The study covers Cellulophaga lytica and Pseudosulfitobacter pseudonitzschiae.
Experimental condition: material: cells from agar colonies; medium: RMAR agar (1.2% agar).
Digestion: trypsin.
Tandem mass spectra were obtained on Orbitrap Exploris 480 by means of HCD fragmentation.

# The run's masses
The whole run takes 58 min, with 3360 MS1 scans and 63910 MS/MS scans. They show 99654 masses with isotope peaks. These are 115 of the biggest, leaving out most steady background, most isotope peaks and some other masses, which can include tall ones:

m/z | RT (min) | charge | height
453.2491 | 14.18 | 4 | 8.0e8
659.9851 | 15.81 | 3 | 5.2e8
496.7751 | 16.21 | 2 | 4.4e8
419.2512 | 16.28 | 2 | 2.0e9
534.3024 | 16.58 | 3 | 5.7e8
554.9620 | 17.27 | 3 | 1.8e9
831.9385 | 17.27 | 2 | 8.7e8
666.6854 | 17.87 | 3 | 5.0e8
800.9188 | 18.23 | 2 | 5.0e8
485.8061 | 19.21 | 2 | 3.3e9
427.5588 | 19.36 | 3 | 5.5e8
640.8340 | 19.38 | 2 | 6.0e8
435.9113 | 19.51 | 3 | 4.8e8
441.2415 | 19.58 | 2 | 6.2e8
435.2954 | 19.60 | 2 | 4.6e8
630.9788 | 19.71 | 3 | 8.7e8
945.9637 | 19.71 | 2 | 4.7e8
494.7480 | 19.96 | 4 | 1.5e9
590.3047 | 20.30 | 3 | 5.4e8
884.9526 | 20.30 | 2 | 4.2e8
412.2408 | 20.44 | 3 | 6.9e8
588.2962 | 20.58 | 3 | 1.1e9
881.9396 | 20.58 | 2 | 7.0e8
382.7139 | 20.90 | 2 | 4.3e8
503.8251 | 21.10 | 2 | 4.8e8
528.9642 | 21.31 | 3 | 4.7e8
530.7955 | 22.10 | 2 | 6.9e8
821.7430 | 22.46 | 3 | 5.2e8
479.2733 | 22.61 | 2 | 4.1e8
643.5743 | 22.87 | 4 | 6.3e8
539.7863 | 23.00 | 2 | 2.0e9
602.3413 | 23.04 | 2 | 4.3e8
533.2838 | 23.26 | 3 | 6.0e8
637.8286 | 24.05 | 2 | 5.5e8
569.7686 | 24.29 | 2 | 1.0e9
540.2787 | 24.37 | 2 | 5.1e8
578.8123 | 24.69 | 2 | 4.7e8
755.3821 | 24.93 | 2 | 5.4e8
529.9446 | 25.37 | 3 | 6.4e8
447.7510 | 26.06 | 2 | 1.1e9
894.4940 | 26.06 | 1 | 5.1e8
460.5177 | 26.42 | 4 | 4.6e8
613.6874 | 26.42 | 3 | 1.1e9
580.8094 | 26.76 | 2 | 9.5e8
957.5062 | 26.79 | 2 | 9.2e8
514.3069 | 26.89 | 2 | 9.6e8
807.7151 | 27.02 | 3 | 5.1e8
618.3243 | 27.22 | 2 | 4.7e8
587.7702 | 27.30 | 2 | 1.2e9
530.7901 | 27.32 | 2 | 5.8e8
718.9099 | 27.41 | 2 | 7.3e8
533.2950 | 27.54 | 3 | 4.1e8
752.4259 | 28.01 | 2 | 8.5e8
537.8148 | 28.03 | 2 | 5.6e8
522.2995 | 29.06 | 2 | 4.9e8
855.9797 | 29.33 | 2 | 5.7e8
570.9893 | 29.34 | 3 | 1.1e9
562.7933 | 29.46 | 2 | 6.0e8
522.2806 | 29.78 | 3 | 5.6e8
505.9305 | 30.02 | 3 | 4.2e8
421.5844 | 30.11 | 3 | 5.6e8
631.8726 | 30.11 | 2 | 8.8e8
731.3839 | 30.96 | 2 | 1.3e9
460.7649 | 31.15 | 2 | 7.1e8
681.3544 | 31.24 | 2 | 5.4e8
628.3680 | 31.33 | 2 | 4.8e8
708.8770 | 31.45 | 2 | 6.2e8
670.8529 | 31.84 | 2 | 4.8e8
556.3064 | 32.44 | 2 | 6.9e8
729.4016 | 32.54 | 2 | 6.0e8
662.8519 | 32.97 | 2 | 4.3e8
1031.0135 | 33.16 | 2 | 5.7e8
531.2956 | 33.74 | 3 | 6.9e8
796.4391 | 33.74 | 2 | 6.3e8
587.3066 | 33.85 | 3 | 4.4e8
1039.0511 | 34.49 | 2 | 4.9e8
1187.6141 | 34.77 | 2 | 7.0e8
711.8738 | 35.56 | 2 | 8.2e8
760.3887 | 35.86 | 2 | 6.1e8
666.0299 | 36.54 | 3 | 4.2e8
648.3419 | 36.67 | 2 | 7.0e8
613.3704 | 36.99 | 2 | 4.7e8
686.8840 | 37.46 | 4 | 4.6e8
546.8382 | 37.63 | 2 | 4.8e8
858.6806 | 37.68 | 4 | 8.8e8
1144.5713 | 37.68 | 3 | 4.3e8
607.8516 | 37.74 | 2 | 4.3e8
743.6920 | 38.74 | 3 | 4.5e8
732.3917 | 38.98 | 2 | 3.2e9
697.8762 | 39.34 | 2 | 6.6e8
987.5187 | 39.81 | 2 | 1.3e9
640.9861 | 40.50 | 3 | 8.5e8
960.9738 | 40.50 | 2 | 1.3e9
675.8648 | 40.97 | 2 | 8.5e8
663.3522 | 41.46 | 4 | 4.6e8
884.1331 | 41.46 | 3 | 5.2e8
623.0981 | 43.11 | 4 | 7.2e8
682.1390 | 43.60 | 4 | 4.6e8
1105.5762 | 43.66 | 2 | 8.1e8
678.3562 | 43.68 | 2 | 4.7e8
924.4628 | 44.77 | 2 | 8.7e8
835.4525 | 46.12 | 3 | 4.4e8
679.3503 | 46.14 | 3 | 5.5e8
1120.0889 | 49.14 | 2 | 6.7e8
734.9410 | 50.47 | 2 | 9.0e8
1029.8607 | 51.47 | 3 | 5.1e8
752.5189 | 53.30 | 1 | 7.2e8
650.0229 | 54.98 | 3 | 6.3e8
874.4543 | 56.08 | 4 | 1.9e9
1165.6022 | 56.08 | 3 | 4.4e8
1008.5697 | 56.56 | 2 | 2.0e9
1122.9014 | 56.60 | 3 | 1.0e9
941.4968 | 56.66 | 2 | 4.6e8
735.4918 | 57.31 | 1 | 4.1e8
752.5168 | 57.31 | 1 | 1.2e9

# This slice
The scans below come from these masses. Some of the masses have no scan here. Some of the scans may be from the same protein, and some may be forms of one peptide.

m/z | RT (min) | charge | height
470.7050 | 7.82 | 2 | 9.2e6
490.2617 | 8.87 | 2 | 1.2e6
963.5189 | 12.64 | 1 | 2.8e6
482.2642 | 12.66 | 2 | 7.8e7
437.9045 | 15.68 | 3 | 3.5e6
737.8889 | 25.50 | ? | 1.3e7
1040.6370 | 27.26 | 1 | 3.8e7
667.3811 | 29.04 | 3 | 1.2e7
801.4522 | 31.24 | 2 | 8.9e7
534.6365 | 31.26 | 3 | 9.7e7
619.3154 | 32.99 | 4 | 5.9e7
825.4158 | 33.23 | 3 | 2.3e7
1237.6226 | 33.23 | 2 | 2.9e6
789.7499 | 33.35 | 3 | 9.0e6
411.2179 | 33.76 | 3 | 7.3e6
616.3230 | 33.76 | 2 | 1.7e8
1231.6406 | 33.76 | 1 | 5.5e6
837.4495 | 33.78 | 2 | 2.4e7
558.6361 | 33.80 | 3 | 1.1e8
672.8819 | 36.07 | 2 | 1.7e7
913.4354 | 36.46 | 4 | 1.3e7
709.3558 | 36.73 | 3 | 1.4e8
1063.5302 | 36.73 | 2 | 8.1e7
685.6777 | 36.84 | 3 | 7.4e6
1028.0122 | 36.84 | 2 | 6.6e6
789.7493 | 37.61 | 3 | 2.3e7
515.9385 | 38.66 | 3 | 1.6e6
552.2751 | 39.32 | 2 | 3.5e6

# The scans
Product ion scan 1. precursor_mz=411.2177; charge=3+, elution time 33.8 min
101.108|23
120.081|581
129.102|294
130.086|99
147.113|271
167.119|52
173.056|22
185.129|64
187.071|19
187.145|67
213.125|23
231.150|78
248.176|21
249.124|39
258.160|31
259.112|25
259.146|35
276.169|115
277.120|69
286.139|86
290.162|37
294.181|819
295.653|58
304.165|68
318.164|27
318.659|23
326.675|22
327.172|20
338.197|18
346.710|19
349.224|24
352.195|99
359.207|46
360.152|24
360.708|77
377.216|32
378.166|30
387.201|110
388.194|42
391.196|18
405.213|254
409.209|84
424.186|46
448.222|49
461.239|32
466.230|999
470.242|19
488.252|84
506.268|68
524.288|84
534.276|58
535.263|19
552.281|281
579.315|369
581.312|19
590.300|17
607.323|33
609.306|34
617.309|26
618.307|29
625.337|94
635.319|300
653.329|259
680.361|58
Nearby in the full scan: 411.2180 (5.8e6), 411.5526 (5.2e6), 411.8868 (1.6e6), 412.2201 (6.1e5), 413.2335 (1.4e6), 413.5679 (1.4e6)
Likeliest peptide: KFEFTIGDFK 99%
From: Two component transcriptional regulator, winged helix family (Celly_3283, F0RF83)
Marked peaks: a1 at 101.108, imm F at 120.081, y1-H2O at 129.102, y1-NH3 at 130.086, y1 at 147.113, GD internal at 173.056, a2 at 248.176, FT internal at 249.124, b2-H2O at 258.160, b2-NH3 at 259.146, b2 at 276.169, FE internal at 277.120, IGD internal at 286.139, y5++ at 290.162, y2 at 294.181, b5-H2O++ at 318.164, b5-NH3++ at 318.659, b5++ at 327.172, a3 at 377.216, EFT internal at 378.166, b3-H2O at 387.201, y3-H2O at 391.196, b3 at 405.213, y3 at 409.209, FEF internal at 424.186, y4-H2O at 448.222, y4 at 466.230, a4 at 524.288, b4-H2O at 534.276, b4 at 552.281, y5 at 579.315, a5 at 625.337, b5-H2O at 635.319, b5 at 653.329, y6 at 680.361

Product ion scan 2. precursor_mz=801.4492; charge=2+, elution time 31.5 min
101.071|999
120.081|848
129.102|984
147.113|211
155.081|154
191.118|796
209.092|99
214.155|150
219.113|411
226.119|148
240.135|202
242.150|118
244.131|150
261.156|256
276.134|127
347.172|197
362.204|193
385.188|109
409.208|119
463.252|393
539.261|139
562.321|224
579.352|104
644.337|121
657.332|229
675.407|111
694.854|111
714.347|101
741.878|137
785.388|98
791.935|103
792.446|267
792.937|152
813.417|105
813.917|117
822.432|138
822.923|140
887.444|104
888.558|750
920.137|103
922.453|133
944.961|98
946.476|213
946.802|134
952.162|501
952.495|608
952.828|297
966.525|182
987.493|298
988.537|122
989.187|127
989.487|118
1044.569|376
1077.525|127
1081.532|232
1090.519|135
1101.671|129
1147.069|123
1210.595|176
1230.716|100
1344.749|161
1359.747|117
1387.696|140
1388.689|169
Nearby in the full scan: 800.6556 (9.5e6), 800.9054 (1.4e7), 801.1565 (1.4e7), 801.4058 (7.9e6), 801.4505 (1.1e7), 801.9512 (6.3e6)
Likeliest peptide: EKNENVPIVFLTAK 90%
From: Two component transcriptional regulator, winged helix family (Celly_3283, F0RF83)
Marked peaks: imm F at 120.081, y1-H2O at 129.102, y1 at 147.113, b2-H2O at 240.135, y5-NH3 at 562.321, y5 at 579.352, b6 at 714.347, p-H2O++ at 792.446, p-NH3++ at 792.937, y8 at 888.558, y10 at 1101.671, y11 at 1230.716, y12 at 1344.749
Probably co-isolated: AFQPGFTLGERAETIDKQEDGSFIVTTNK (4+, m/z 800.66): b2 at 219.113, y2 at 261.156, b3 at 347.172, y3 at 362.204, y4 at 463.252, y6 at 675.407, y9 at 966.525, y11 at 1210.595

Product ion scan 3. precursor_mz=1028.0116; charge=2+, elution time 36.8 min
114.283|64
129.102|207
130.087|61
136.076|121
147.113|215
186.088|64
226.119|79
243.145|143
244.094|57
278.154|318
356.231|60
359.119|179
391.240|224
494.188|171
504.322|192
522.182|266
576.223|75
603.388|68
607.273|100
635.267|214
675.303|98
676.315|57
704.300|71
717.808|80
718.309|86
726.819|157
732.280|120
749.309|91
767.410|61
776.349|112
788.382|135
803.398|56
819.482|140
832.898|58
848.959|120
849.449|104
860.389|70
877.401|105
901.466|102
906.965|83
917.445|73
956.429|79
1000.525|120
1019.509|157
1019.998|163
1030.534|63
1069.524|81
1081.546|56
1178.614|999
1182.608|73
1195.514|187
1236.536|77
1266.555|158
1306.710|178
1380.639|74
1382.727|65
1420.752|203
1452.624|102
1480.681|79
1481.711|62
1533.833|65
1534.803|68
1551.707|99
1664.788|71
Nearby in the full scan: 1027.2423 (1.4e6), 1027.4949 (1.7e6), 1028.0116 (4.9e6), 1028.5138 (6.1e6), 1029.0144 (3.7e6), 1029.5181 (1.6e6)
Likeliest peptide: GADDYLNKPFDSEVLLMK 99%
From: Two component transcriptional regulator, winged helix family (Celly_3283, F0RF83)
Marked peaks: y1-H2O at 129.102, y1-NH3 at 130.087, imm Y at 136.076, y1 at 147.113, NK internal at 243.145, b3 at 244.094, y2 at 278.154, LNK internal at 356.231, b4 at 359.119, y3 at 391.240, a5 at 494.188, y4 at 504.322, b5 at 522.182, y5 at 603.388, a6 at 607.273, b6 at 635.267, PFDSEV internal at 675.303, b13-H2O++ at 717.808, b13-NH3++ at 718.309, b13++ at 726.819, b7-NH3 at 732.280, b7 at 749.309, y13++ at 767.410, b14++ at 776.349, b15++ at 832.898, y14++ at 848.959, b8-NH3 at 860.389, b8 at 877.401, p-NH3++ at 1019.509, y9 at 1081.546, y10 at 1178.614, b11 at 1236.536, y11 at 1306.710, y12 at 1420.752, b13 at 1452.624, y13 at 1533.833, b14 at 1551.707, b15 at 1664.788

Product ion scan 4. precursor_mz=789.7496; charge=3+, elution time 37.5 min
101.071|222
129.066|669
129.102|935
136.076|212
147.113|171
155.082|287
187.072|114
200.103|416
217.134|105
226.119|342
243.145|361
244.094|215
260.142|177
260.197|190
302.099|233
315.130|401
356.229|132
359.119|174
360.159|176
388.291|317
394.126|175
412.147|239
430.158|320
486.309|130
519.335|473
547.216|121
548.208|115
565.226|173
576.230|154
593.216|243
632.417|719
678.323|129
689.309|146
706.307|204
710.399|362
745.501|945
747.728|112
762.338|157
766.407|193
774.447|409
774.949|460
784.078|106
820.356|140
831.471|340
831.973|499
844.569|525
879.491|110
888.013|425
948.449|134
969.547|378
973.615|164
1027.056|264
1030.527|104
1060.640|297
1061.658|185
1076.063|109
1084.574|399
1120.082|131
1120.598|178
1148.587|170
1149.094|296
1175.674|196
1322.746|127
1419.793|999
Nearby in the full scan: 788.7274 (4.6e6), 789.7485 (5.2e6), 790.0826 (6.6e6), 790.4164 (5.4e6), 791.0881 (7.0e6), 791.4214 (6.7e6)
Likeliest peptide: AGADDYLNKPFDSEVLLMKLK 99%
From: Two component transcriptional regulator, winged helix family (Celly_3283, F0RF83)
Marked peaks: a2 at 101.071, b2 at 129.066, y1-H2O at 129.102, imm Y at 136.076, y1 at 147.113, AD internal at 187.072, b3 at 200.103, NK internal at 243.145, GAD internal at 244.094, MK internal at 260.142, y2 at 260.197, ADD internal at 302.099, b4 at 315.130, LNK internal at 356.229, GADD internal at 359.119, PFD internal at 360.159, y3 at 388.291, DDY internal at 394.126, b5-H2O at 412.147, b5 at 430.158, LLMK internal at 486.309, y4 at 519.335, a6 at 565.226, PFDSE internal at 576.230, b6 at 593.216, y5 at 632.417, b13-NH3++ at 689.309, b7 at 706.307, y12++ at 710.399, y6 at 745.501, b14++ at 762.338, y13++ at 774.447, y13++ isotope at 774.949, p-NH3+++ at 784.078, b8 at 820.356, y14++ at 831.471, y14++ isotope at 831.973, y7 at 844.569, y15-NH3++ at 879.491, y15++ at 888.013, b9 at 948.449, y16++ at 969.547, y8 at 973.615, y17++ at 1027.056, y9 at 1060.640, y18-NH3++ at 1076.063, y18++ at 1084.574, y19++ at 1120.082, y20++ at 1148.587, y20++ isotope at 1149.094, y10 at 1175.674, y11 at 1322.746, y12 at 1419.793

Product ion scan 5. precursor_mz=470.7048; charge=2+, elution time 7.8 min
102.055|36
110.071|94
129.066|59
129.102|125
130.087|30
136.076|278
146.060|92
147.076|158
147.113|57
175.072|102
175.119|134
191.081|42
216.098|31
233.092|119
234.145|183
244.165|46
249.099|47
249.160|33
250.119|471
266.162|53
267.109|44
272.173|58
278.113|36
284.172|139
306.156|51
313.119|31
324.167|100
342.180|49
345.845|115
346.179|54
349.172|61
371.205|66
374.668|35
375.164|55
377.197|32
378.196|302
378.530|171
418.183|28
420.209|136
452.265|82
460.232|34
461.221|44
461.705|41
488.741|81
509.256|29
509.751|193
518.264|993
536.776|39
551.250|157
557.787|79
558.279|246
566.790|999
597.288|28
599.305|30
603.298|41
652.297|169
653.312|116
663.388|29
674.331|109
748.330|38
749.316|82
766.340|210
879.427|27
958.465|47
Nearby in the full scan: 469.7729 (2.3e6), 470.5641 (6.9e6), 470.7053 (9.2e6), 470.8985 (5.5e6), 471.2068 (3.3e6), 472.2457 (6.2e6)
Likeliest peptide: SSNTMADSK 99%
From: Two component transcriptional regulator, winged helix family (Celly_3283, F0RF83)
Marked peaks: y1-H2O at 129.102, y1-NH3 at 130.087, a2 at 147.076, y1 at 147.113, b2 at 175.072, y2 at 234.145, y3 at 349.172, y7-H2O++ at 374.668, y7-NH3++ at 375.164, y8-H2O++ at 418.183, y4 at 420.209, p-H2O++ at 461.705, y5 at 551.250, y6 at 652.297, y7-H2O at 748.330, y7-NH3 at 749.316, y7 at 766.340

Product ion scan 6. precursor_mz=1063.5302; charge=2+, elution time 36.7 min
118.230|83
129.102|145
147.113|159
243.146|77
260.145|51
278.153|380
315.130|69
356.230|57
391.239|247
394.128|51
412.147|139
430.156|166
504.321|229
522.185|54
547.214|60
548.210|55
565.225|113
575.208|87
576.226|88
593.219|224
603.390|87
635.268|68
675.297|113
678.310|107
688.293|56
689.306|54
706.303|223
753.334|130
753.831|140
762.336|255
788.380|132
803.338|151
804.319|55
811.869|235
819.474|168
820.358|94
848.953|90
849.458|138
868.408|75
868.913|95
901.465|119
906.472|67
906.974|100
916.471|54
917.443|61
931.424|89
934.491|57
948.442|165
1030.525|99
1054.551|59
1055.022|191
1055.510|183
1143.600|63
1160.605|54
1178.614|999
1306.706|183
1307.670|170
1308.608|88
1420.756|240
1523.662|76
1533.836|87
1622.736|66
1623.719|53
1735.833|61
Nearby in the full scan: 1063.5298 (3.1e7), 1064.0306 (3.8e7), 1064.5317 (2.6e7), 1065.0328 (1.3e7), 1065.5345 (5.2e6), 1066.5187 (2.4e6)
Against scan 3, the neutral mass is about 71.04 Da heavier. The peaks in common include scan 3's y3, y4, y5, y10, y11, y12, y13 and y14++. Shifted by that mass: that scan's b3 to 315.130 (b4 here), b4 to 430.156 (b5 here), b5 to 593.219 (b6 here), b6 to 706.303 (b7 here), b8 to 948.442 (b9 here).
Likeliest peptide: AGADDYLNKPFDSEVLLMK 99%
From: Two component transcriptional regulator, winged helix family (Celly_3283, F0RF83)
Marked peaks: y1-H2O at 129.102, y1 at 147.113, NK internal at 243.146, y2-H2O at 260.145, y2 at 278.153, b4 at 315.130, LNK internal at 356.230, y3 at 391.239, DDY internal at 394.128, b5-H2O at 412.147, b5 at 430.156, y4 at 504.321, a6 at 565.225, b6-H2O at 575.208, PFDSE internal at 576.226, b6 at 593.219, y5 at 603.390, PFDSEV internal at 675.297, a7 at 678.310, b7-H2O at 688.293, b13-NH3++ at 689.306, b7 at 706.303, b14-H2O++ at 753.334, b14-H2O++ isotope at 753.831, b14++ at 762.336, b15++ at 811.869, y14++ at 848.953, y14++ isotope at 849.458, b16++ at 868.408, b16++ isotope at 868.913, y15++ at 906.472, y15++ isotope at 906.974, b9-NH3 at 931.424, y8 at 934.491, b9 at 948.442, p-NH3++ at 1055.022, y10-H2O at 1160.605, y10 at 1178.614, y11 at 1306.706, y12 at 1420.756, b14 at 1523.662, y13 at 1533.836, b15 at 1622.736

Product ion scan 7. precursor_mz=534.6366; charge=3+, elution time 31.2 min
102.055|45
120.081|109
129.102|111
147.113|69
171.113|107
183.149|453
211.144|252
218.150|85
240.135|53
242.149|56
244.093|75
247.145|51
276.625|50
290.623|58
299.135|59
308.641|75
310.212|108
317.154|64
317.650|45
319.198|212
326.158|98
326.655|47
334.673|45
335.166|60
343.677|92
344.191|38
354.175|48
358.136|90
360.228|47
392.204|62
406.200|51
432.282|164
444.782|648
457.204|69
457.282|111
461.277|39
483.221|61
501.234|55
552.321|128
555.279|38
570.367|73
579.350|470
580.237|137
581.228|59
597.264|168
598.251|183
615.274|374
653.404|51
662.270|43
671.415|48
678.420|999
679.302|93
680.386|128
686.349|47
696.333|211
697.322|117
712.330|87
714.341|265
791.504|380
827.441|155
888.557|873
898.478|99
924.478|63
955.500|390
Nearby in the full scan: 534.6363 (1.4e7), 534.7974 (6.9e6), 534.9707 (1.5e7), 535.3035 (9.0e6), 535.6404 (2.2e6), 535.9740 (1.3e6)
Same neutral mass as scan 2, at another charge and at about the same time. The peaks in common include scan 2's b6, y1, y5 and y8.
Likeliest peptide: EKNENVPIVFLTAK 99%
From: Two component transcriptional regulator, winged helix family (Celly_3283, F0RF83)
Marked peaks: a1 at 102.055, imm F at 120.081, y1-H2O at 129.102, y1 at 147.113, PI-CO internal at 183.149, PI internal at 211.144, y2 at 218.150, b2-H2O at 240.135, NE internal at 244.093, VF internal at 247.145, b5-H2O++ at 299.135, VPI internal at 310.212, y3 at 319.198, a3 at 344.191, b3-H2O at 354.175, NEN internal at 358.136, IVF internal at 360.228, b7++ at 406.200, y4 at 432.282, y8++ at 444.782, NENV internal at 457.204, PIVF internal at 457.282, VFLT internal at 461.277, b4-H2O at 483.221, b4 at 501.234, PIVFL internal at 570.367, y5 at 579.350, b5-H2O at 597.264, b5-NH3 at 598.251, b5 at 615.274, PIVFLT internal at 671.415, y6 at 678.420, a6 at 686.349, b6-H2O at 696.333, b6-NH3 at 697.322, b6 at 714.341, y7 at 791.504, y8 at 888.557, b8 at 924.478

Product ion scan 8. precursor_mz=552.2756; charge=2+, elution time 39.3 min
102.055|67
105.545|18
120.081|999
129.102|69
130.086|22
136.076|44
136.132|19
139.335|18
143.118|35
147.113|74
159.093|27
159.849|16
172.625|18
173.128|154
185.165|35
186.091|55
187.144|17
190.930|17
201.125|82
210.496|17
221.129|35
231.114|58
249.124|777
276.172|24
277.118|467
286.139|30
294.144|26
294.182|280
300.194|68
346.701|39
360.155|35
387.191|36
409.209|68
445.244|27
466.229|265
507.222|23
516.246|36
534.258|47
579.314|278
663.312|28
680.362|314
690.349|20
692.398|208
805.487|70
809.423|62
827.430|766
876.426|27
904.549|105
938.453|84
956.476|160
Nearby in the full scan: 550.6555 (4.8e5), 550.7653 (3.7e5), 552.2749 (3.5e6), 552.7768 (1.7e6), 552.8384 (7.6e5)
Compared with scan 1, the neutral mass is about 128.09 Da lighter. Recurring here: scan 1's y1, y2, y3, y4, y5 and y6. Shifted by that mass: that scan's b3 to 277.118 (b2 here).
Likeliest peptide: FEFTIGDFK 99%
From: Two component transcriptional regulator, winged helix family (Celly_3283, F0RF83)
Marked peaks: imm E at 102.055, imm F at 120.081, y1-H2O at 129.102, y1-NH3 at 130.086, y1 at 147.113, a2 at 249.124, y2-H2O at 276.172, b2 at 277.118, IGD internal at 286.139, y2 at 294.182, TIGD internal at 387.191, y3 at 409.209, y4 at 466.229, b4-H2O at 507.222, y5 at 579.314, y6 at 680.362, y7-H2O at 809.423, y7 at 827.430, y8 at 956.476

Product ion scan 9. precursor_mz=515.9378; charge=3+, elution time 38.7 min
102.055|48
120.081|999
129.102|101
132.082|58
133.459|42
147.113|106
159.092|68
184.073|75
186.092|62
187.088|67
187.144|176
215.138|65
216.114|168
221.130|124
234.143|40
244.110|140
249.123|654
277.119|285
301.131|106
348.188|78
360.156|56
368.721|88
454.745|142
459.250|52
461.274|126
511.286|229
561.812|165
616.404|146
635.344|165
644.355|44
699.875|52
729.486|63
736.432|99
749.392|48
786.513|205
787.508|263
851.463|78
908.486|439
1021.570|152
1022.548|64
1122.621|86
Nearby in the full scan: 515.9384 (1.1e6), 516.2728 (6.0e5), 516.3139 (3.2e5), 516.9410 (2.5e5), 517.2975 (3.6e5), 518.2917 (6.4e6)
Against scan 8, this peptide measures about 442.25 Da heavier. Shared peaks include scan 8's b2 and y1. Shifted by that mass: scan 8's y2 to 736.432 (y6 here), y3 to 851.463 (y7 here), y4 to 908.486 (y8 here), y5 to 1021.570 (y9 here), y6 to 1122.621 (y10 here).
Likeliest peptide: FEFTIGDFKLNSK 99%
From: Two component transcriptional regulator, winged helix family (Celly_3283, F0RF83)
Marked peaks: imm E at 102.055, imm F at 120.081, y1-H2O at 129.102, y1 at 147.113, TI-CO internal at 187.144, TI internal at 215.138, y2 at 234.143, a2 at 249.123, b2 at 277.119, y3 at 348.188, y6++ at 368.721, y8++ at 454.745, y4 at 461.274, y9++ at 511.286, y10++ at 561.812, y11++ at 635.344, y12++ at 699.875, y6 at 736.432, y7 at 851.463, y8 at 908.486, y9 at 1021.570, y10 at 1122.621
Probably co-isolated: GWGLGLSLVK (2+, m/z 515.31): b2 at 244.110, b3 at 301.131, y6 at 616.404, y7 at 729.486, y8 at 786.513

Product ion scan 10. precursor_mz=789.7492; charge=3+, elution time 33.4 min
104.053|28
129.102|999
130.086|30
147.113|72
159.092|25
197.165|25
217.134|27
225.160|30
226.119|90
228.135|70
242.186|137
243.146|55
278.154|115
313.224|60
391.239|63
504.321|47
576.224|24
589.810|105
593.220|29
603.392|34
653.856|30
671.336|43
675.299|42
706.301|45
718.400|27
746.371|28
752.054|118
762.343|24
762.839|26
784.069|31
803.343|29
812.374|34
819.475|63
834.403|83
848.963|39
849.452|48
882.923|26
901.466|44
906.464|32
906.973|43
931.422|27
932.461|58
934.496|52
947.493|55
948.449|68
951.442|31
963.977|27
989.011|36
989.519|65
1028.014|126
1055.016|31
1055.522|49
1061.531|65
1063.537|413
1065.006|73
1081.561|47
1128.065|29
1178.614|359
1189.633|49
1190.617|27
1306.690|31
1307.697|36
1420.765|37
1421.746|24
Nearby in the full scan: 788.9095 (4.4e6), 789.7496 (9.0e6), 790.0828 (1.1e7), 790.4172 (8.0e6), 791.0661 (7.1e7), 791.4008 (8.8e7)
Same precursor as scan 4, but 4 min earlier. The peaks in common include scan 4's b6, b7, b9, b14++ and y1.
Likeliest peptide: AGADDYLNKPFDSEVLLMKLK 90%
From: Two component transcriptional regulator, winged helix family (Celly_3283, F0RF83)
Marked peaks: imm M at 104.053, y1-H2O at 129.102, y1-NH3 at 130.086, y1 at 147.113, y2-H2O at 242.186, b6 at 593.220, b7 at 706.301, b14++ at 762.343, b14++ isotope at 762.839, p-NH3+++ at 784.069, b15-NH3++ at 803.343, b9-NH3 at 931.422, b9 at 948.449

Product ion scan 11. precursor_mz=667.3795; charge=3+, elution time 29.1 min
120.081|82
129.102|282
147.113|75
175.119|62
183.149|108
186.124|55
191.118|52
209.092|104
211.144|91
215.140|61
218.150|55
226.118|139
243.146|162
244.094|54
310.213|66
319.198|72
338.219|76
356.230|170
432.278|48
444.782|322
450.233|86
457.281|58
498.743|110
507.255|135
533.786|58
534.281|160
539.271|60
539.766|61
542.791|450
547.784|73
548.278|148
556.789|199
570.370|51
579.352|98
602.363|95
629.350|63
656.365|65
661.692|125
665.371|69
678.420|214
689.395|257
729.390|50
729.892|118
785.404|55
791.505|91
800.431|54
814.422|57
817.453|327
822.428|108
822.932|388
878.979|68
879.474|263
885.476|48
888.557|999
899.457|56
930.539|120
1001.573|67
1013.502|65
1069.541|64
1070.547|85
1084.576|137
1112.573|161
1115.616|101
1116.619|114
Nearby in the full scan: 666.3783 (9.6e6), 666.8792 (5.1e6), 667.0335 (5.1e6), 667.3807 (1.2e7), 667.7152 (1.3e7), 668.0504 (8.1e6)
Compared with scan 7, this peptide measures about 398.23 Da heavier. The peaks in common include that scan's y2, y3, y4, y5, y6, y7, y8 and y8++. Shifted by that mass: scan 7's b4 to 899.457 (b7 here), b5 to 1013.502 (b8 here), b6 to 1112.573 (b9 here).
Likeliest peptide: EIREKNENVPIVFLTAK 99%
From: Two component transcriptional regulator, winged helix family (Celly_3283, F0RF83)
Marked peaks: imm F at 120.081, y1-H2O at 129.102, y1 at 147.113, PI-CO internal at 183.149, b3-H2O++ at 191.118, PI internal at 211.144, a2 at 215.140, y2 at 218.150, NE internal at 244.094, VPI internal at 310.213, y3 at 319.198, y4 at 432.278, y8++ at 444.782, b7++ at 450.233, PIVF internal at 457.281, b8-NH3++ at 498.743, b8++ at 507.255, b9-H2O++ at 547.784, b9-NH3++ at 548.278, b9++ at 556.789, PIVFL internal at 570.370, y5 at 579.352, y6 at 678.420, y7 at 791.505, y8 at 888.557, b7 at 899.457, b8 at 1013.502, a9 at 1084.576, b9 at 1112.573
Probably co-isolated: NKLWENVNALQSGLKER (3+, m/z 667.03): y1 at 175.119, b2 at 243.146, b3 at 356.230, y5 at 602.363, y6 at 689.395, y7 at 817.453, y8 at 930.539, y9 at 1001.573, b9 at 1069.541, y10 at 1115.616

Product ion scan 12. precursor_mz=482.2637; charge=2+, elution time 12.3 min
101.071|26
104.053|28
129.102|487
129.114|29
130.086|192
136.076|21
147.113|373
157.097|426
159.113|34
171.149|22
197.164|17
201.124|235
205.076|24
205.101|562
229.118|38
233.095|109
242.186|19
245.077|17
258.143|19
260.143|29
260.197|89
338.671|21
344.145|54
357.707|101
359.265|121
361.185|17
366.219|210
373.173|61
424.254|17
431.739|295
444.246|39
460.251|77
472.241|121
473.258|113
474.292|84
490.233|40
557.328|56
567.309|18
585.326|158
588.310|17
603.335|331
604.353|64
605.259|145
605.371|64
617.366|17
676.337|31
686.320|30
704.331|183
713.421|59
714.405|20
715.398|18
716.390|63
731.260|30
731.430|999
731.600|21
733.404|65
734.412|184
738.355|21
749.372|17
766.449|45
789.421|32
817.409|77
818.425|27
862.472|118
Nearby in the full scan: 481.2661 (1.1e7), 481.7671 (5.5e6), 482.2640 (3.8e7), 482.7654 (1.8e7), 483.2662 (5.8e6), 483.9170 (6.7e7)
Likeliest peptide: TMKEDVLK 99%
From: Two component transcriptional regulator, winged helix family (Celly_3283, F0RF83)
Marked peaks: imm M at 104.053, y1-H2O at 129.102, y1-NH3 at 130.086, y1 at 147.113, a2 at 205.101, b2 at 233.095, y2-H2O at 242.186, ED internal at 245.077, KE internal at 258.143, MK internal at 260.143, y2 at 260.197, EDV internal at 344.145, y6-NH3++ at 357.707, y3 at 359.265, y6++ at 366.219, KED internal at 373.173, y7++ at 431.739, KEDV internal at 472.241, p-H2O++ at 473.258, y4 at 474.292, b4 at 490.233, y5-H2O at 585.326, y5 at 603.335, b5 at 605.259, a6 at 676.337, b6-H2O at 686.320, b6 at 704.331, y6-H2O at 713.421, y6-NH3 at 714.405, y6 at 731.430, a7 at 789.421, b7 at 817.409, y7 at 862.472

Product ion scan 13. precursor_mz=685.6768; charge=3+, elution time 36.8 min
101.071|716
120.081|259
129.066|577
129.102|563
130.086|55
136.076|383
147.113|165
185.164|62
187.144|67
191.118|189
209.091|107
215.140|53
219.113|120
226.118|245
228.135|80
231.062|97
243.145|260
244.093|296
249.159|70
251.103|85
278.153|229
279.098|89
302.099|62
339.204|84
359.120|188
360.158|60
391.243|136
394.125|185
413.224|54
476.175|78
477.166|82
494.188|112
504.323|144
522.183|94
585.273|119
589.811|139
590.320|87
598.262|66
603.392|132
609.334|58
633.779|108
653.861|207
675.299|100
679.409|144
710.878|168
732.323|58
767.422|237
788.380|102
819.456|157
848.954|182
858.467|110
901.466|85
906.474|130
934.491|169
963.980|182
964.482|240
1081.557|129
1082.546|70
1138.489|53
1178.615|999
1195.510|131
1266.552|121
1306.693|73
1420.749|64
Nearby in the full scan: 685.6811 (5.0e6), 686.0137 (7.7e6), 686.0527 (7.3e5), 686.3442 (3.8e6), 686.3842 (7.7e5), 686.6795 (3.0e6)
Same neutral mass as scan 3, at another charge and at about the same time. Shared peaks include that scan's y2, y4, y5, y9, y10, y12, y13++ and y14++.
Likeliest peptide: GADDYLNKPFDSEVLLMK 99%
From: Two component transcriptional regulator, winged helix family (Celly_3283, F0RF83)
Marked peaks: a2 at 101.071, imm F at 120.081, b2 at 129.066, y1-H2O at 129.102, y1-NH3 at 130.086, imm Y at 136.076, y1 at 147.113, LN internal at 228.135, DD internal at 231.062, NK internal at 243.145, b3 at 244.093, DY-CO internal at 251.103, y2 at 278.153, DY internal at 279.098, ADD internal at 302.099, b4 at 359.120, PFD internal at 360.158, DDY internal at 394.125, a5 at 494.188, y4 at 504.323, b5 at 522.183, y10++ at 589.811, y5 at 603.392, y11++ at 653.861, PFDSEV internal at 675.299, y12++ at 710.878, y13++ at 767.422, y14++ at 848.954, y15++ at 906.474, y8 at 934.491, y16++ at 963.980, y16++ isotope at 964.482, y9 at 1081.557, y10 at 1178.615, y12 at 1420.749

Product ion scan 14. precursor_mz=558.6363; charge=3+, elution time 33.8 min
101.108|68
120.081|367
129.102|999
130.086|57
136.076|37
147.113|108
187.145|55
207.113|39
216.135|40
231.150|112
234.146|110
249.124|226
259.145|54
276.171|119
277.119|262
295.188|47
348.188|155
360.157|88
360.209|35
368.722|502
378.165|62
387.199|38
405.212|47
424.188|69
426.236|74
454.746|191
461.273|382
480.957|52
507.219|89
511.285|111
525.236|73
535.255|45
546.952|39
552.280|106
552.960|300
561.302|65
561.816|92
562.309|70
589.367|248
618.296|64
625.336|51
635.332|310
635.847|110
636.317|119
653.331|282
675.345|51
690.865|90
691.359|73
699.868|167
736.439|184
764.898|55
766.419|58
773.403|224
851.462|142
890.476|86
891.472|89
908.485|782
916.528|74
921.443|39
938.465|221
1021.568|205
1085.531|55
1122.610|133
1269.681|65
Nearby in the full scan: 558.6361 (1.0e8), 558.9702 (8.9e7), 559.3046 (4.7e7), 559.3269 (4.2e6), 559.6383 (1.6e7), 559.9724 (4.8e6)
Against scan 9, the neutral mass is about 128.10 Da heavier. Recurring here: scan 9's y7, y8, y8++, y9, y9++, y10, y10++ and y12++. Moved by the same mass: that scan's b2 to 405.212 (b3 here).
Likeliest peptide: KFEFTIGDFKLNSK 99%
From: Two component transcriptional regulator, winged helix family (Celly_3283, F0RF83)
Marked peaks: a1 at 101.108, imm F at 120.081, y1-H2O at 129.102, y1-NH3 at 130.086, y1 at 147.113, y2-H2O at 216.135, y2 at 234.146, FT internal at 249.124, b2-NH3 at 259.145, b2 at 276.171, FE internal at 277.119, y5++ at 295.188, y3 at 348.188, EFT-H2O internal at 360.157, y6-NH3++ at 360.209, y6++ at 368.722, EFT internal at 378.165, b3-H2O at 387.199, b3 at 405.212, FEF internal at 424.188, y7++ at 426.236, y8++ at 454.746, y4 at 461.273, y9++ at 511.285, FEFT internal at 525.236, b4-NH3 at 535.255, b4 at 552.280, p-NH3+++ at 552.960, y10++ at 561.816, y5 at 589.367, a5 at 625.336, b5 at 653.331, y12-H2O++ at 690.865, y12-NH3++ at 691.359, y12++ at 699.868, y6 at 736.439, b6 at 766.419, y13++ at 773.403, y7 at 851.462, y8-H2O at 890.476, y8-H2O isotope at 891.472, y8 at 908.485, b8-NH3 at 921.443, b8 at 938.465, y9 at 1021.568, b9 at 1085.531, y10 at 1122.610, y11 at 1269.681

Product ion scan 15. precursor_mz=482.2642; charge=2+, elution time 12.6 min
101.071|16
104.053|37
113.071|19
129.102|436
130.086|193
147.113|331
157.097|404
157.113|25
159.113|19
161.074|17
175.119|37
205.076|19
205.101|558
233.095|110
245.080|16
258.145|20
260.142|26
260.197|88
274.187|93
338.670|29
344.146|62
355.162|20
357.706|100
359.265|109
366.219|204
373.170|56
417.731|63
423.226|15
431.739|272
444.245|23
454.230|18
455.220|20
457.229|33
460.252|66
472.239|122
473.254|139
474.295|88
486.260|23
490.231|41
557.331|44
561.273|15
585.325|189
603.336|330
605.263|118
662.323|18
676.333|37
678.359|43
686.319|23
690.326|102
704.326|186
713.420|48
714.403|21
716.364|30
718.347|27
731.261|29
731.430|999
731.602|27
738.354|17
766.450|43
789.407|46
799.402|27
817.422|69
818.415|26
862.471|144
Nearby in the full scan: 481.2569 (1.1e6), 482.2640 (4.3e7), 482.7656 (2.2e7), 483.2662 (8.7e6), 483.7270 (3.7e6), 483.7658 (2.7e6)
The same precursor as scan 12 and at about the same time. Shared peaks include that scan's y2, y3, y4, y5, y6, y6++, y7 and y7++.
Likeliest peptide: TMKEDVLK 99%
From: Two component transcriptional regulator, winged helix family (Celly_3283, F0RF83)
Marked peaks: imm M at 104.053, y1-H2O at 129.102, y1-NH3 at 130.086, y1 at 147.113, a2 at 205.101, b2 at 233.095, KE internal at 258.145, MK internal at 260.142, y2 at 260.197, EDV internal at 344.146, KED-H2O internal at 355.162, y6-NH3++ at 357.706, y3 at 359.265, y6++ at 366.219, KED internal at 373.170, y7-NH3++ at 423.226, y7++ at 431.739, EDVL internal at 457.229, KEDV internal at 472.239, p-H2O++ at 473.254, y4 at 474.295, b4 at 490.231, y5-H2O at 585.325, y5 at 603.336, b5 at 605.263, a6 at 676.333, b6-H2O at 686.319, b6 at 704.326, y6-H2O at 713.420, y6-NH3 at 714.403, y6 at 731.430, b7-H2O at 799.402, y7 at 862.471

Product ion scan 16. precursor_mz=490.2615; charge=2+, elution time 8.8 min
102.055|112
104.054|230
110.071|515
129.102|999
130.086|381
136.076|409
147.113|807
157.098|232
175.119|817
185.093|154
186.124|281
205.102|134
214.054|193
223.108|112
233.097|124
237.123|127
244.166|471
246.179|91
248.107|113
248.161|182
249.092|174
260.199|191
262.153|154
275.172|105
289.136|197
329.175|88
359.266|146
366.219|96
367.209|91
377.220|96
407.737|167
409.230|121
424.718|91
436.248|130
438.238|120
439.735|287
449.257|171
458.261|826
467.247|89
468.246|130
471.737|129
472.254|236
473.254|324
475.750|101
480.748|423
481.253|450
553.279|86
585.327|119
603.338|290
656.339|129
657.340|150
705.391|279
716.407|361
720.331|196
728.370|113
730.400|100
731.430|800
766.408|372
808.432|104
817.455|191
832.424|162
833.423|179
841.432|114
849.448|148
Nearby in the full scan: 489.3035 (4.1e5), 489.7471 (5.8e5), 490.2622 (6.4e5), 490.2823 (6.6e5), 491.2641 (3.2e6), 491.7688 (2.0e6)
Compared with scan 15, this peptide measures about 15.99 Da heavier. The peaks in common include that scan's y1, y2, y3, y5, y6 and y6++. Moved by the same mass, divided by the ion's charge: that scan's b2 to 249.092, b6 to 720.331, y7++ to 439.735.
Likeliest peptide: TM[Oxidation]KEDVLK 99%
From: Two component transcriptional regulator, winged helix family (Celly_3283, F0RF83)
Marked peaks: imm E at 102.055, imm M at 104.054, y1-H2O at 129.102, y1-NH3 at 130.086, y1 at 147.113, b2-CH4SO at 185.093, b2 at 249.092, y2 at 260.199, y3 at 359.266, y6++ at 366.219, y7-CH4SO++ at 407.737, y7++ at 439.735, p-CH4SO++ at 458.261, p-H2O++ at 481.253, y5-H2O at 585.327, y5 at 603.338, b6 at 720.331, y6 at 731.430, b7 at 833.423

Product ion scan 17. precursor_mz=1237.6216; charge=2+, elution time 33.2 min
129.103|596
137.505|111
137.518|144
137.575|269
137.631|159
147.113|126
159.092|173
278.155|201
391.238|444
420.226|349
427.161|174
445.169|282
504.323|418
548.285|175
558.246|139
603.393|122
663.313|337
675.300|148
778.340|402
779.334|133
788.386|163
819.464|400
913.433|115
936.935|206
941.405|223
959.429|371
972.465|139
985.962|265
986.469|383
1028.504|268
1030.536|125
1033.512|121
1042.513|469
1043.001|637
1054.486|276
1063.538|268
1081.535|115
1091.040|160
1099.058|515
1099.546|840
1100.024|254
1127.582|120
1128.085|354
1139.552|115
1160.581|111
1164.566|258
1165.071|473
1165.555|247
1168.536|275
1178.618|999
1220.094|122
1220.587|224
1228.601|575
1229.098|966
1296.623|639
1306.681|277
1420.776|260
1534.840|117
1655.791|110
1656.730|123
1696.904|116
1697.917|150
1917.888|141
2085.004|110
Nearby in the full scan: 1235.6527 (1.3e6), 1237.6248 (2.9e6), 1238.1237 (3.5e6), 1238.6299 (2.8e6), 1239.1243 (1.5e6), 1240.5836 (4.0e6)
Compared with scan 6, the neutral mass is about 348.18 Da heavier. Recurring here: scan 6's y1, y2, y3, y4, y5, y10 and y12. Shifted by that mass: that scan's b4 to 663.313 (b7 here), b5 to 778.340 (b8 here), b6 to 941.405 (b9 here), b7 to 1054.486 (b10 here), b9 to 1296.623 (b12 here).
Likeliest peptide: GYKAGADDYLNKPFDSEVLLMK 99%
From: Two component transcriptional regulator, winged helix family (Celly_3283, F0RF83)
Marked peaks: y1-H2O at 129.103, y1 at 147.113, y2 at 278.155, y3 at 391.238, b4 at 420.226, y4 at 504.323, b6 at 548.285, y5 at 603.393, b7 at 663.313, PFDSEV internal at 675.300, b8 at 778.340, y7 at 819.464, b9 at 941.405, b18++ at 985.962, b18++ isotope at 986.469, b19-H2O++ at 1033.512, b19++ at 1042.513, b10 at 1054.486, y19++ at 1063.538, b20++ at 1099.058, y20++ at 1127.582, b21++ at 1164.566, b21++ isotope at 1165.071, b11 at 1168.536, y10 at 1178.618, p-H2O++ at 1228.601, p-NH3++ at 1229.098, b12 at 1296.623, y12 at 1420.776, b15 at 1655.791, y14 at 1696.904, y14 isotope at 1697.917

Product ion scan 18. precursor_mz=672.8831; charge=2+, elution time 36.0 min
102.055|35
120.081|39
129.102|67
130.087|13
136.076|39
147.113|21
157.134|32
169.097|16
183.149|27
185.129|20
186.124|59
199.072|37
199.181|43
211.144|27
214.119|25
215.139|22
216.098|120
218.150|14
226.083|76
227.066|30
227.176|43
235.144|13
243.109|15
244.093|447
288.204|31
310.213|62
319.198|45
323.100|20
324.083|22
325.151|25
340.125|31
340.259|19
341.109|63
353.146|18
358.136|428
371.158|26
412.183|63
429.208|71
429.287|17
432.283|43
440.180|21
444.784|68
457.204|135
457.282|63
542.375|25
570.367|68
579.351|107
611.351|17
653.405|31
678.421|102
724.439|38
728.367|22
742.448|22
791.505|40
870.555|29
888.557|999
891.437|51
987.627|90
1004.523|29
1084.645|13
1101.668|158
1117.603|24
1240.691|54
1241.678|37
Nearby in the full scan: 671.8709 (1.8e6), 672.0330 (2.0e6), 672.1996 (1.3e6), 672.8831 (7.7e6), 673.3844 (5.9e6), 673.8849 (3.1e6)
Against scan 2, the neutral mass is about 257.13 Da lighter. The peaks in common include that scan's y1, y5, y8 and y10. Moved by the same mass: that scan's b6 to 457.204 (b4 here).
Likeliest peptide: NENVPIVFLTAK 99%
From: Two component transcriptional regulator, winged helix family (Celly_3283, F0RF83)
Marked peaks: imm E at 102.055, imm F at 120.081, y1-H2O at 129.102, y1-NH3 at 130.087, y1 at 147.113, PI-CO internal at 183.149, NV-CO internal at 186.124, PI internal at 211.144, NV internal at 214.119, LT internal at 215.139, a2 at 216.098, y2 at 218.150, b2-H2O at 226.083, b2-NH3 at 227.066, b2 at 244.093, VPI internal at 310.213, y3 at 319.198, b3-H2O at 340.125, b3-NH3 at 341.109, b3 at 358.136, a4 at 429.208, y4 at 432.283, b4-NH3 at 440.180, y8++ at 444.784, b4 at 457.204, PIVF internal at 457.282, PIVFL internal at 570.367, y5 at 579.351, y6 at 678.421, y7 at 791.505, y8 at 888.557, y9 at 987.627, y10-NH3 at 1084.645, y10 at 1101.668

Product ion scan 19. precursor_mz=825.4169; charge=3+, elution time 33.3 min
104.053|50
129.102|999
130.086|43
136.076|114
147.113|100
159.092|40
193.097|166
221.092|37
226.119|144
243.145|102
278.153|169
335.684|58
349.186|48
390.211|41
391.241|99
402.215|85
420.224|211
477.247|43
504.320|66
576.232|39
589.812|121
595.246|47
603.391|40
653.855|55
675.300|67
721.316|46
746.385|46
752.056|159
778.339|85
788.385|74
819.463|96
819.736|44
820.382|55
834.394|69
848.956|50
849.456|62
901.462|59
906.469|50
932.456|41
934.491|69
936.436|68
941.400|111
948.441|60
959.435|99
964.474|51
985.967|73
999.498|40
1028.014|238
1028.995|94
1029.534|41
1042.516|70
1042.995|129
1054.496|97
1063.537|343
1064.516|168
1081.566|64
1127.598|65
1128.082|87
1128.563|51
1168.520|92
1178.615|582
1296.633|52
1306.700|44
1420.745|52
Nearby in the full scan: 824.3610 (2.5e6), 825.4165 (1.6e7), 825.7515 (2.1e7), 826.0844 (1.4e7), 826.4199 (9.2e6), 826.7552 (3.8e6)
The same neutral mass as scan 17, in a different charge state and at about the same time. Shared peaks include scan 17's y2, y3, y4, y5, y7, y10, y12 and y19++.
Likeliest peptide: GYKAGADDYLNKPFDSEVLLMK 99%
From: Two component transcriptional regulator, winged helix family (Celly_3283, F0RF83)
Marked peaks: imm M at 104.053, y1-H2O at 129.102, y1-NH3 at 130.086, imm Y at 136.076, y1 at 147.113, a2 at 193.097, b2 at 221.092, NK internal at 243.145, y2 at 278.153, b3 at 349.186, y3 at 391.241, b4-H2O at 402.215, b4 at 420.224, b5 at 477.247, y4 at 504.320, PFDSE internal at 576.232, y10++ at 589.812, y5 at 603.391, y11++ at 653.855, PFDSEV internal at 675.300, y20+++ at 752.056, b8 at 778.339, y7 at 819.463, p-NH3+++ at 819.736, y14++ at 848.956, y14++ isotope at 849.456, y15++ at 906.469, y8 at 934.491, b17++ at 936.436, b9 at 941.400, b18++ at 985.967, y17++ at 999.498, y18++ at 1028.014, b19++ at 1042.516, b10 at 1054.496, y19++ at 1063.537, y9-NH3 at 1064.516, y9 at 1081.566, b11 at 1168.520, y10 at 1178.615, b12 at 1296.633, y11 at 1306.700, y12 at 1420.745

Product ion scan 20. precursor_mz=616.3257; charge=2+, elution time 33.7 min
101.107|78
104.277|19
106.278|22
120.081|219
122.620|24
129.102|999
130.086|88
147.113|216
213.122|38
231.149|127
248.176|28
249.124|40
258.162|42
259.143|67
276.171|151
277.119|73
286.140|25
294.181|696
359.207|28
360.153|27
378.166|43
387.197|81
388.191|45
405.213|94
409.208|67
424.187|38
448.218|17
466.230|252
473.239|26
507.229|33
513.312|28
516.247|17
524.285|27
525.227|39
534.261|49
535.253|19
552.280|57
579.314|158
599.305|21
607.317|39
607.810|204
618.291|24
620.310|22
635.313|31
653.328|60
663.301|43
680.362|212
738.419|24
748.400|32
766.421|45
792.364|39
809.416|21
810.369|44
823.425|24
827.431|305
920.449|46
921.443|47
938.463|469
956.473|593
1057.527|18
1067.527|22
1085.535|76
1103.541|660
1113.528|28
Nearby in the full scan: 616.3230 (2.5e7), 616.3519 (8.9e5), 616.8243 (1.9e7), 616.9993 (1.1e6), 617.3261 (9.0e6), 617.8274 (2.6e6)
Same neutral mass as scan 1, in a different charge state and at about the same time. The peaks in common include that scan's b4, b5, y1, y2, y3, y4, y5 and y6.
Likeliest peptide: KFEFTIGDFK 99%
From: Two component transcriptional regulator, winged helix family (Celly_3283, F0RF83)
Marked peaks: a1 at 101.107, imm F at 120.081, y1-H2O at 129.102, y1-NH3 at 130.086, y1 at 147.113, a2 at 248.176, FT internal at 249.124, b2-H2O at 258.162, b2-NH3 at 259.143, b2 at 276.171, FE internal at 277.119, IGD internal at 286.140, y2 at 294.181, EFT-H2O internal at 360.153, EFT internal at 378.166, b3-NH3 at 388.191, b3 at 405.213, y3 at 409.208, FEF internal at 424.187, y4-H2O at 448.218, y4 at 466.230, a4 at 524.285, b4-NH3 at 535.253, b4 at 552.280, y5 at 579.314, p-H2O++ at 607.317, p-NH3++ at 607.810, b5-H2O at 635.313, b5 at 653.328, y6 at 680.362, b6-H2O at 748.400, y7-H2O at 809.416, y7 at 827.431, b8-H2O at 920.449, b8-NH3 at 921.443, b8 at 938.463, y8 at 956.473, b9-H2O at 1067.527, b9 at 1085.535, y9 at 1103.541

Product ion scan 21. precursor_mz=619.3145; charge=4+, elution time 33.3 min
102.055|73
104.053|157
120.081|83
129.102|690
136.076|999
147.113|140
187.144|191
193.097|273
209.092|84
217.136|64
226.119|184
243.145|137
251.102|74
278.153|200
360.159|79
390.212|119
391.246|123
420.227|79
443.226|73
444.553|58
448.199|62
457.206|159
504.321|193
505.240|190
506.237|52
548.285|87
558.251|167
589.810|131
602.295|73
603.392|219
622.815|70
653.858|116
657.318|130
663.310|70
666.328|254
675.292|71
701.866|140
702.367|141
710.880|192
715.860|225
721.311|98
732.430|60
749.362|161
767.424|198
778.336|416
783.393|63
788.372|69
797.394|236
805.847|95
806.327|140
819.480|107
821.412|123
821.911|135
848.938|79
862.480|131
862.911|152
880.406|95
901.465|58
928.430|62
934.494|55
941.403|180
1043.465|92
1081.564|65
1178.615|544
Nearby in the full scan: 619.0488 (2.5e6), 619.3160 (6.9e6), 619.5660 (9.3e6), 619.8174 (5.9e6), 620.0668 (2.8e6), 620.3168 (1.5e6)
Same neutral mass as scan 19, at another charge and at about the same time. Recurring here: scan 19's y2, y4, y5, y8, y9, y10, y10++ and y11++.
Likeliest peptide: GYKAGADDYLNKPFDSEVLLMK 99%
From: Two component transcriptional regulator, winged helix family (Celly_3283, F0RF83)
Marked peaks: imm E at 102.055, imm M at 104.053, imm F at 120.081, y1-H2O at 129.102, imm Y at 136.076, y1 at 147.113, a2 at 193.097, NK internal at 243.145, y2 at 278.153, PFD internal at 360.159, b4 at 420.227, y4 at 504.321, b6 at 548.285, y10++ at 589.810, y5 at 603.392, y11++ at 653.858, b7 at 663.310, y12-H2O++ at 701.866, y12-NH3++ at 702.367, y12++ at 710.880, y6 at 732.430, y13++ at 767.424, b8 at 778.336, b16-H2O++ at 862.911, y8 at 934.494, b9 at 941.403, y9 at 1081.564, y10 at 1178.615

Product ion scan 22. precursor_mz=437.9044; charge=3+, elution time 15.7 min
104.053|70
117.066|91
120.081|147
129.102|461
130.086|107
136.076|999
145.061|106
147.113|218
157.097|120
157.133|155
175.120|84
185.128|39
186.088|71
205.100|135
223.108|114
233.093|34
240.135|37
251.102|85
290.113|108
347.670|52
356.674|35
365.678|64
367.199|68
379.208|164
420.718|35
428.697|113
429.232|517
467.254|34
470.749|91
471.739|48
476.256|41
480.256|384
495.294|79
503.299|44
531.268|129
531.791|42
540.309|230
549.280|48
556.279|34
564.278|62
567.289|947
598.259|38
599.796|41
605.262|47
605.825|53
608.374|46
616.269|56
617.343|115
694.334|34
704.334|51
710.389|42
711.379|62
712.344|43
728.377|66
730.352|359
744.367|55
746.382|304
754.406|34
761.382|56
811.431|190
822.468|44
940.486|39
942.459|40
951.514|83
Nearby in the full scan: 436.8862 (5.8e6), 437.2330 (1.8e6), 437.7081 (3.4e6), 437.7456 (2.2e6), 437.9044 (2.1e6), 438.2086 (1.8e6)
Relative to scan 15, the neutral mass is about 348.18 Da heavier. The peaks in common include scan 15's b2, b5, b6 and y1. Moved by the same mass, divided by the ion's charge: scan 15's y2 to 608.374 (y5 here), y4 to 822.468 (y7 here), y5 to 951.514 (y8 here), y6++ to 540.309 (y9++ here), y7++ to 605.825 (y10++ here).
Likeliest peptide: TMKEDVLKGYK 99%
From: Two component transcriptional regulator, winged helix family (Celly_3283, F0RF83)
Marked peaks: imm M at 104.053, y1-H2O at 129.102, y1-NH3 at 130.086, imm Y at 136.076, y1 at 147.113, a2 at 205.100, b2 at 233.093, y3 at 367.199, y8-H2O++ at 467.254, y8++ at 476.256, y4 at 495.294, y9-NH3++ at 531.791, y9++ at 540.309, b5 at 605.262, y10++ at 605.825, y5 at 608.374, b6 at 704.334, y7 at 822.468, y8 at 951.514
Probably co-isolated: GSYSTGFR (2+, m/z 437.71): b2 at 145.061, y1 at 175.120, y3 at 379.208, y4 at 480.256, y5 at 567.289, y6 at 730.352

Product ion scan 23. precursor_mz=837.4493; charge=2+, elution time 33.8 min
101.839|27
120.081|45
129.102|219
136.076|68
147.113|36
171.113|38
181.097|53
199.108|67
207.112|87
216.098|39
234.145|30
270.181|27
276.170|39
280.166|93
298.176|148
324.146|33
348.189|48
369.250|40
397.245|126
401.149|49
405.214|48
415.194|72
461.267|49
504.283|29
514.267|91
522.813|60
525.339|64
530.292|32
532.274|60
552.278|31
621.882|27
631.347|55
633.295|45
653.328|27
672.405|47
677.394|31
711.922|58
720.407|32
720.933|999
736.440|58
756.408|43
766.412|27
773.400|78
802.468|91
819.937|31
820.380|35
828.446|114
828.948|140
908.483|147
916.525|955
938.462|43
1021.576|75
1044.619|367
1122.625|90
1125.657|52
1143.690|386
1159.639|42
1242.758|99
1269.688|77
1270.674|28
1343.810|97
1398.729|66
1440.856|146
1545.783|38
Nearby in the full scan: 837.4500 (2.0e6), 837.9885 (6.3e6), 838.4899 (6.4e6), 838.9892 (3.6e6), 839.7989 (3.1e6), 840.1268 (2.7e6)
Same neutral mass as scan 14, in a different charge state and at about the same time. Shared peaks include scan 14's y3, y4, y6, y8, y9, y10, y11 and y13++.
Likeliest peptide: KFEFTIGDFKLNSK 99%
From: Two component transcriptional regulator, winged helix family (Celly_3283, F0RF83)
Marked peaks: imm F at 120.081, y1-H2O at 129.102, y1 at 147.113, y2 at 234.145, b2 at 276.170, y3 at 348.189, b3 at 405.214, y4 at 461.267, DFKL internal at 504.283, b4 at 552.278, b5 at 653.328, y6 at 736.440, b6 at 766.412, y13++ at 773.400, p-H2O++ at 828.446, p-NH3++ at 828.948, y8 at 908.483, b8 at 938.462, y9 at 1021.576, y10 at 1122.625, y11 at 1269.688, y12 at 1398.729, y13 at 1545.783
Probably co-isolated: AYPTVVKPVFEVIGR (2+, m/z 837.99): b5 at 532.274, b6 at 631.347, y6 at 720.407, y8 at 916.525, y9 at 1044.619, y10 at 1143.690, y11 at 1242.758, y12 at 1343.810, y13 at 1440.856

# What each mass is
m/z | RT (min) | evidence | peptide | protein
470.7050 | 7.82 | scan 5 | SSNTMADSK | Two component transcriptional regulator, winged helix family (F0RF83)
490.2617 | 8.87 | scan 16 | TM[Oxidation]KEDVLK | Two component transcriptional regulator, winged helix family (F0RF83)
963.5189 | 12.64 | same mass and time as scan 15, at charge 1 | TMKEDVLK | Two component transcriptional regulator, winged helix family (F0RF83)
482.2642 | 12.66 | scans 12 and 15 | TMKEDVLK | Two component transcriptional regulator, winged helix family (F0RF83)
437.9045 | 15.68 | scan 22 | TMKEDVLKGYK | Two component transcriptional regulator, winged helix family (F0RF83)
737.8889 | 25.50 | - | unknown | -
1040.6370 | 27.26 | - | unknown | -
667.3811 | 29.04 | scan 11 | EIREKNENVPIVFLTAK | Two component transcriptional regulator, winged helix family (F0RF83)
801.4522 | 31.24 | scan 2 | EKNENVPIVFLTAK | Two component transcriptional regulator, winged helix family (F0RF83)
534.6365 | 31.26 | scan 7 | EKNENVPIVFLTAK | Two component transcriptional regulator, winged helix family (F0RF83)
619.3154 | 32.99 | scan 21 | GYKAGADDYLNKPFDSEVLLMK | Two component transcriptional regulator, winged helix family (F0RF83)
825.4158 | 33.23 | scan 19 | GYKAGADDYLNKPFDSEVLLMK | Two component transcriptional regulator, winged helix family (F0RF83)
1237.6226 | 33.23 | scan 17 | GYKAGADDYLNKPFDSEVLLMK | Two component transcriptional regulator, winged helix family (F0RF83)
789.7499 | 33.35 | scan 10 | AGADDYLNKPFDSEVLLMKLK | Two component transcriptional regulator, winged helix family (F0RF83)
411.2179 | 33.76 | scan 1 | KFEFTIGDFK | Two component transcriptional regulator, winged helix family (F0RF83)
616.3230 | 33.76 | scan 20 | KFEFTIGDFK | Two component transcriptional regulator, winged helix family (F0RF83)
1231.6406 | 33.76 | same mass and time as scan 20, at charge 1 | KFEFTIGDFK | Two component transcriptional regulator, winged helix family (F0RF83)
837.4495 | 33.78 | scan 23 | KFEFTIGDFKLNSK | Two component transcriptional regulator, winged helix family (F0RF83)
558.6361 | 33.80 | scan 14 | KFEFTIGDFKLNSK | Two component transcriptional regulator, winged helix family (F0RF83)
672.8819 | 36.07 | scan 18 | NENVPIVFLTAK | Two component transcriptional regulator, winged helix family (F0RF83)
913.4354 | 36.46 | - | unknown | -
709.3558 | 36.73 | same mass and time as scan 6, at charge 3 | AGADDYLNKPFDSEVLLMK | Two component transcriptional regulator, winged helix family (F0RF83)
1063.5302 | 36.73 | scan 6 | AGADDYLNKPFDSEVLLMK | Two component transcriptional regulator, winged helix family (F0RF83)
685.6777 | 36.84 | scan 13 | GADDYLNKPFDSEVLLMK | Two component transcriptional regulator, winged helix family (F0RF83)
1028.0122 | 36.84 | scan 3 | GADDYLNKPFDSEVLLMK | Two component transcriptional regulator, winged helix family (F0RF83)
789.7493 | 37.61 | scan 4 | AGADDYLNKPFDSEVLLMKLK | Two component transcriptional regulator, winged helix family (F0RF83)
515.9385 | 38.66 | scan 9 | FEFTIGDFKLNSK | Two component transcriptional regulator, winged helix family (F0RF83)
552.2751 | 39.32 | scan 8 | FEFTIGDFK | Two component transcriptional regulator, winged helix family (F0RF83)

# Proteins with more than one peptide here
- Scans 1, 2, 3, 4, 5, 6, 7, 8, 9, 10, 11, 12, 13, 14, 15, 16, 17, 18, 19, 20, 21, 22 and 23: 14 peptides of Two component transcriptional regulator, winged helix family (Celly_3283, F0RF83). These scans cover residues 70-118 and 125-147 of its 238 residues.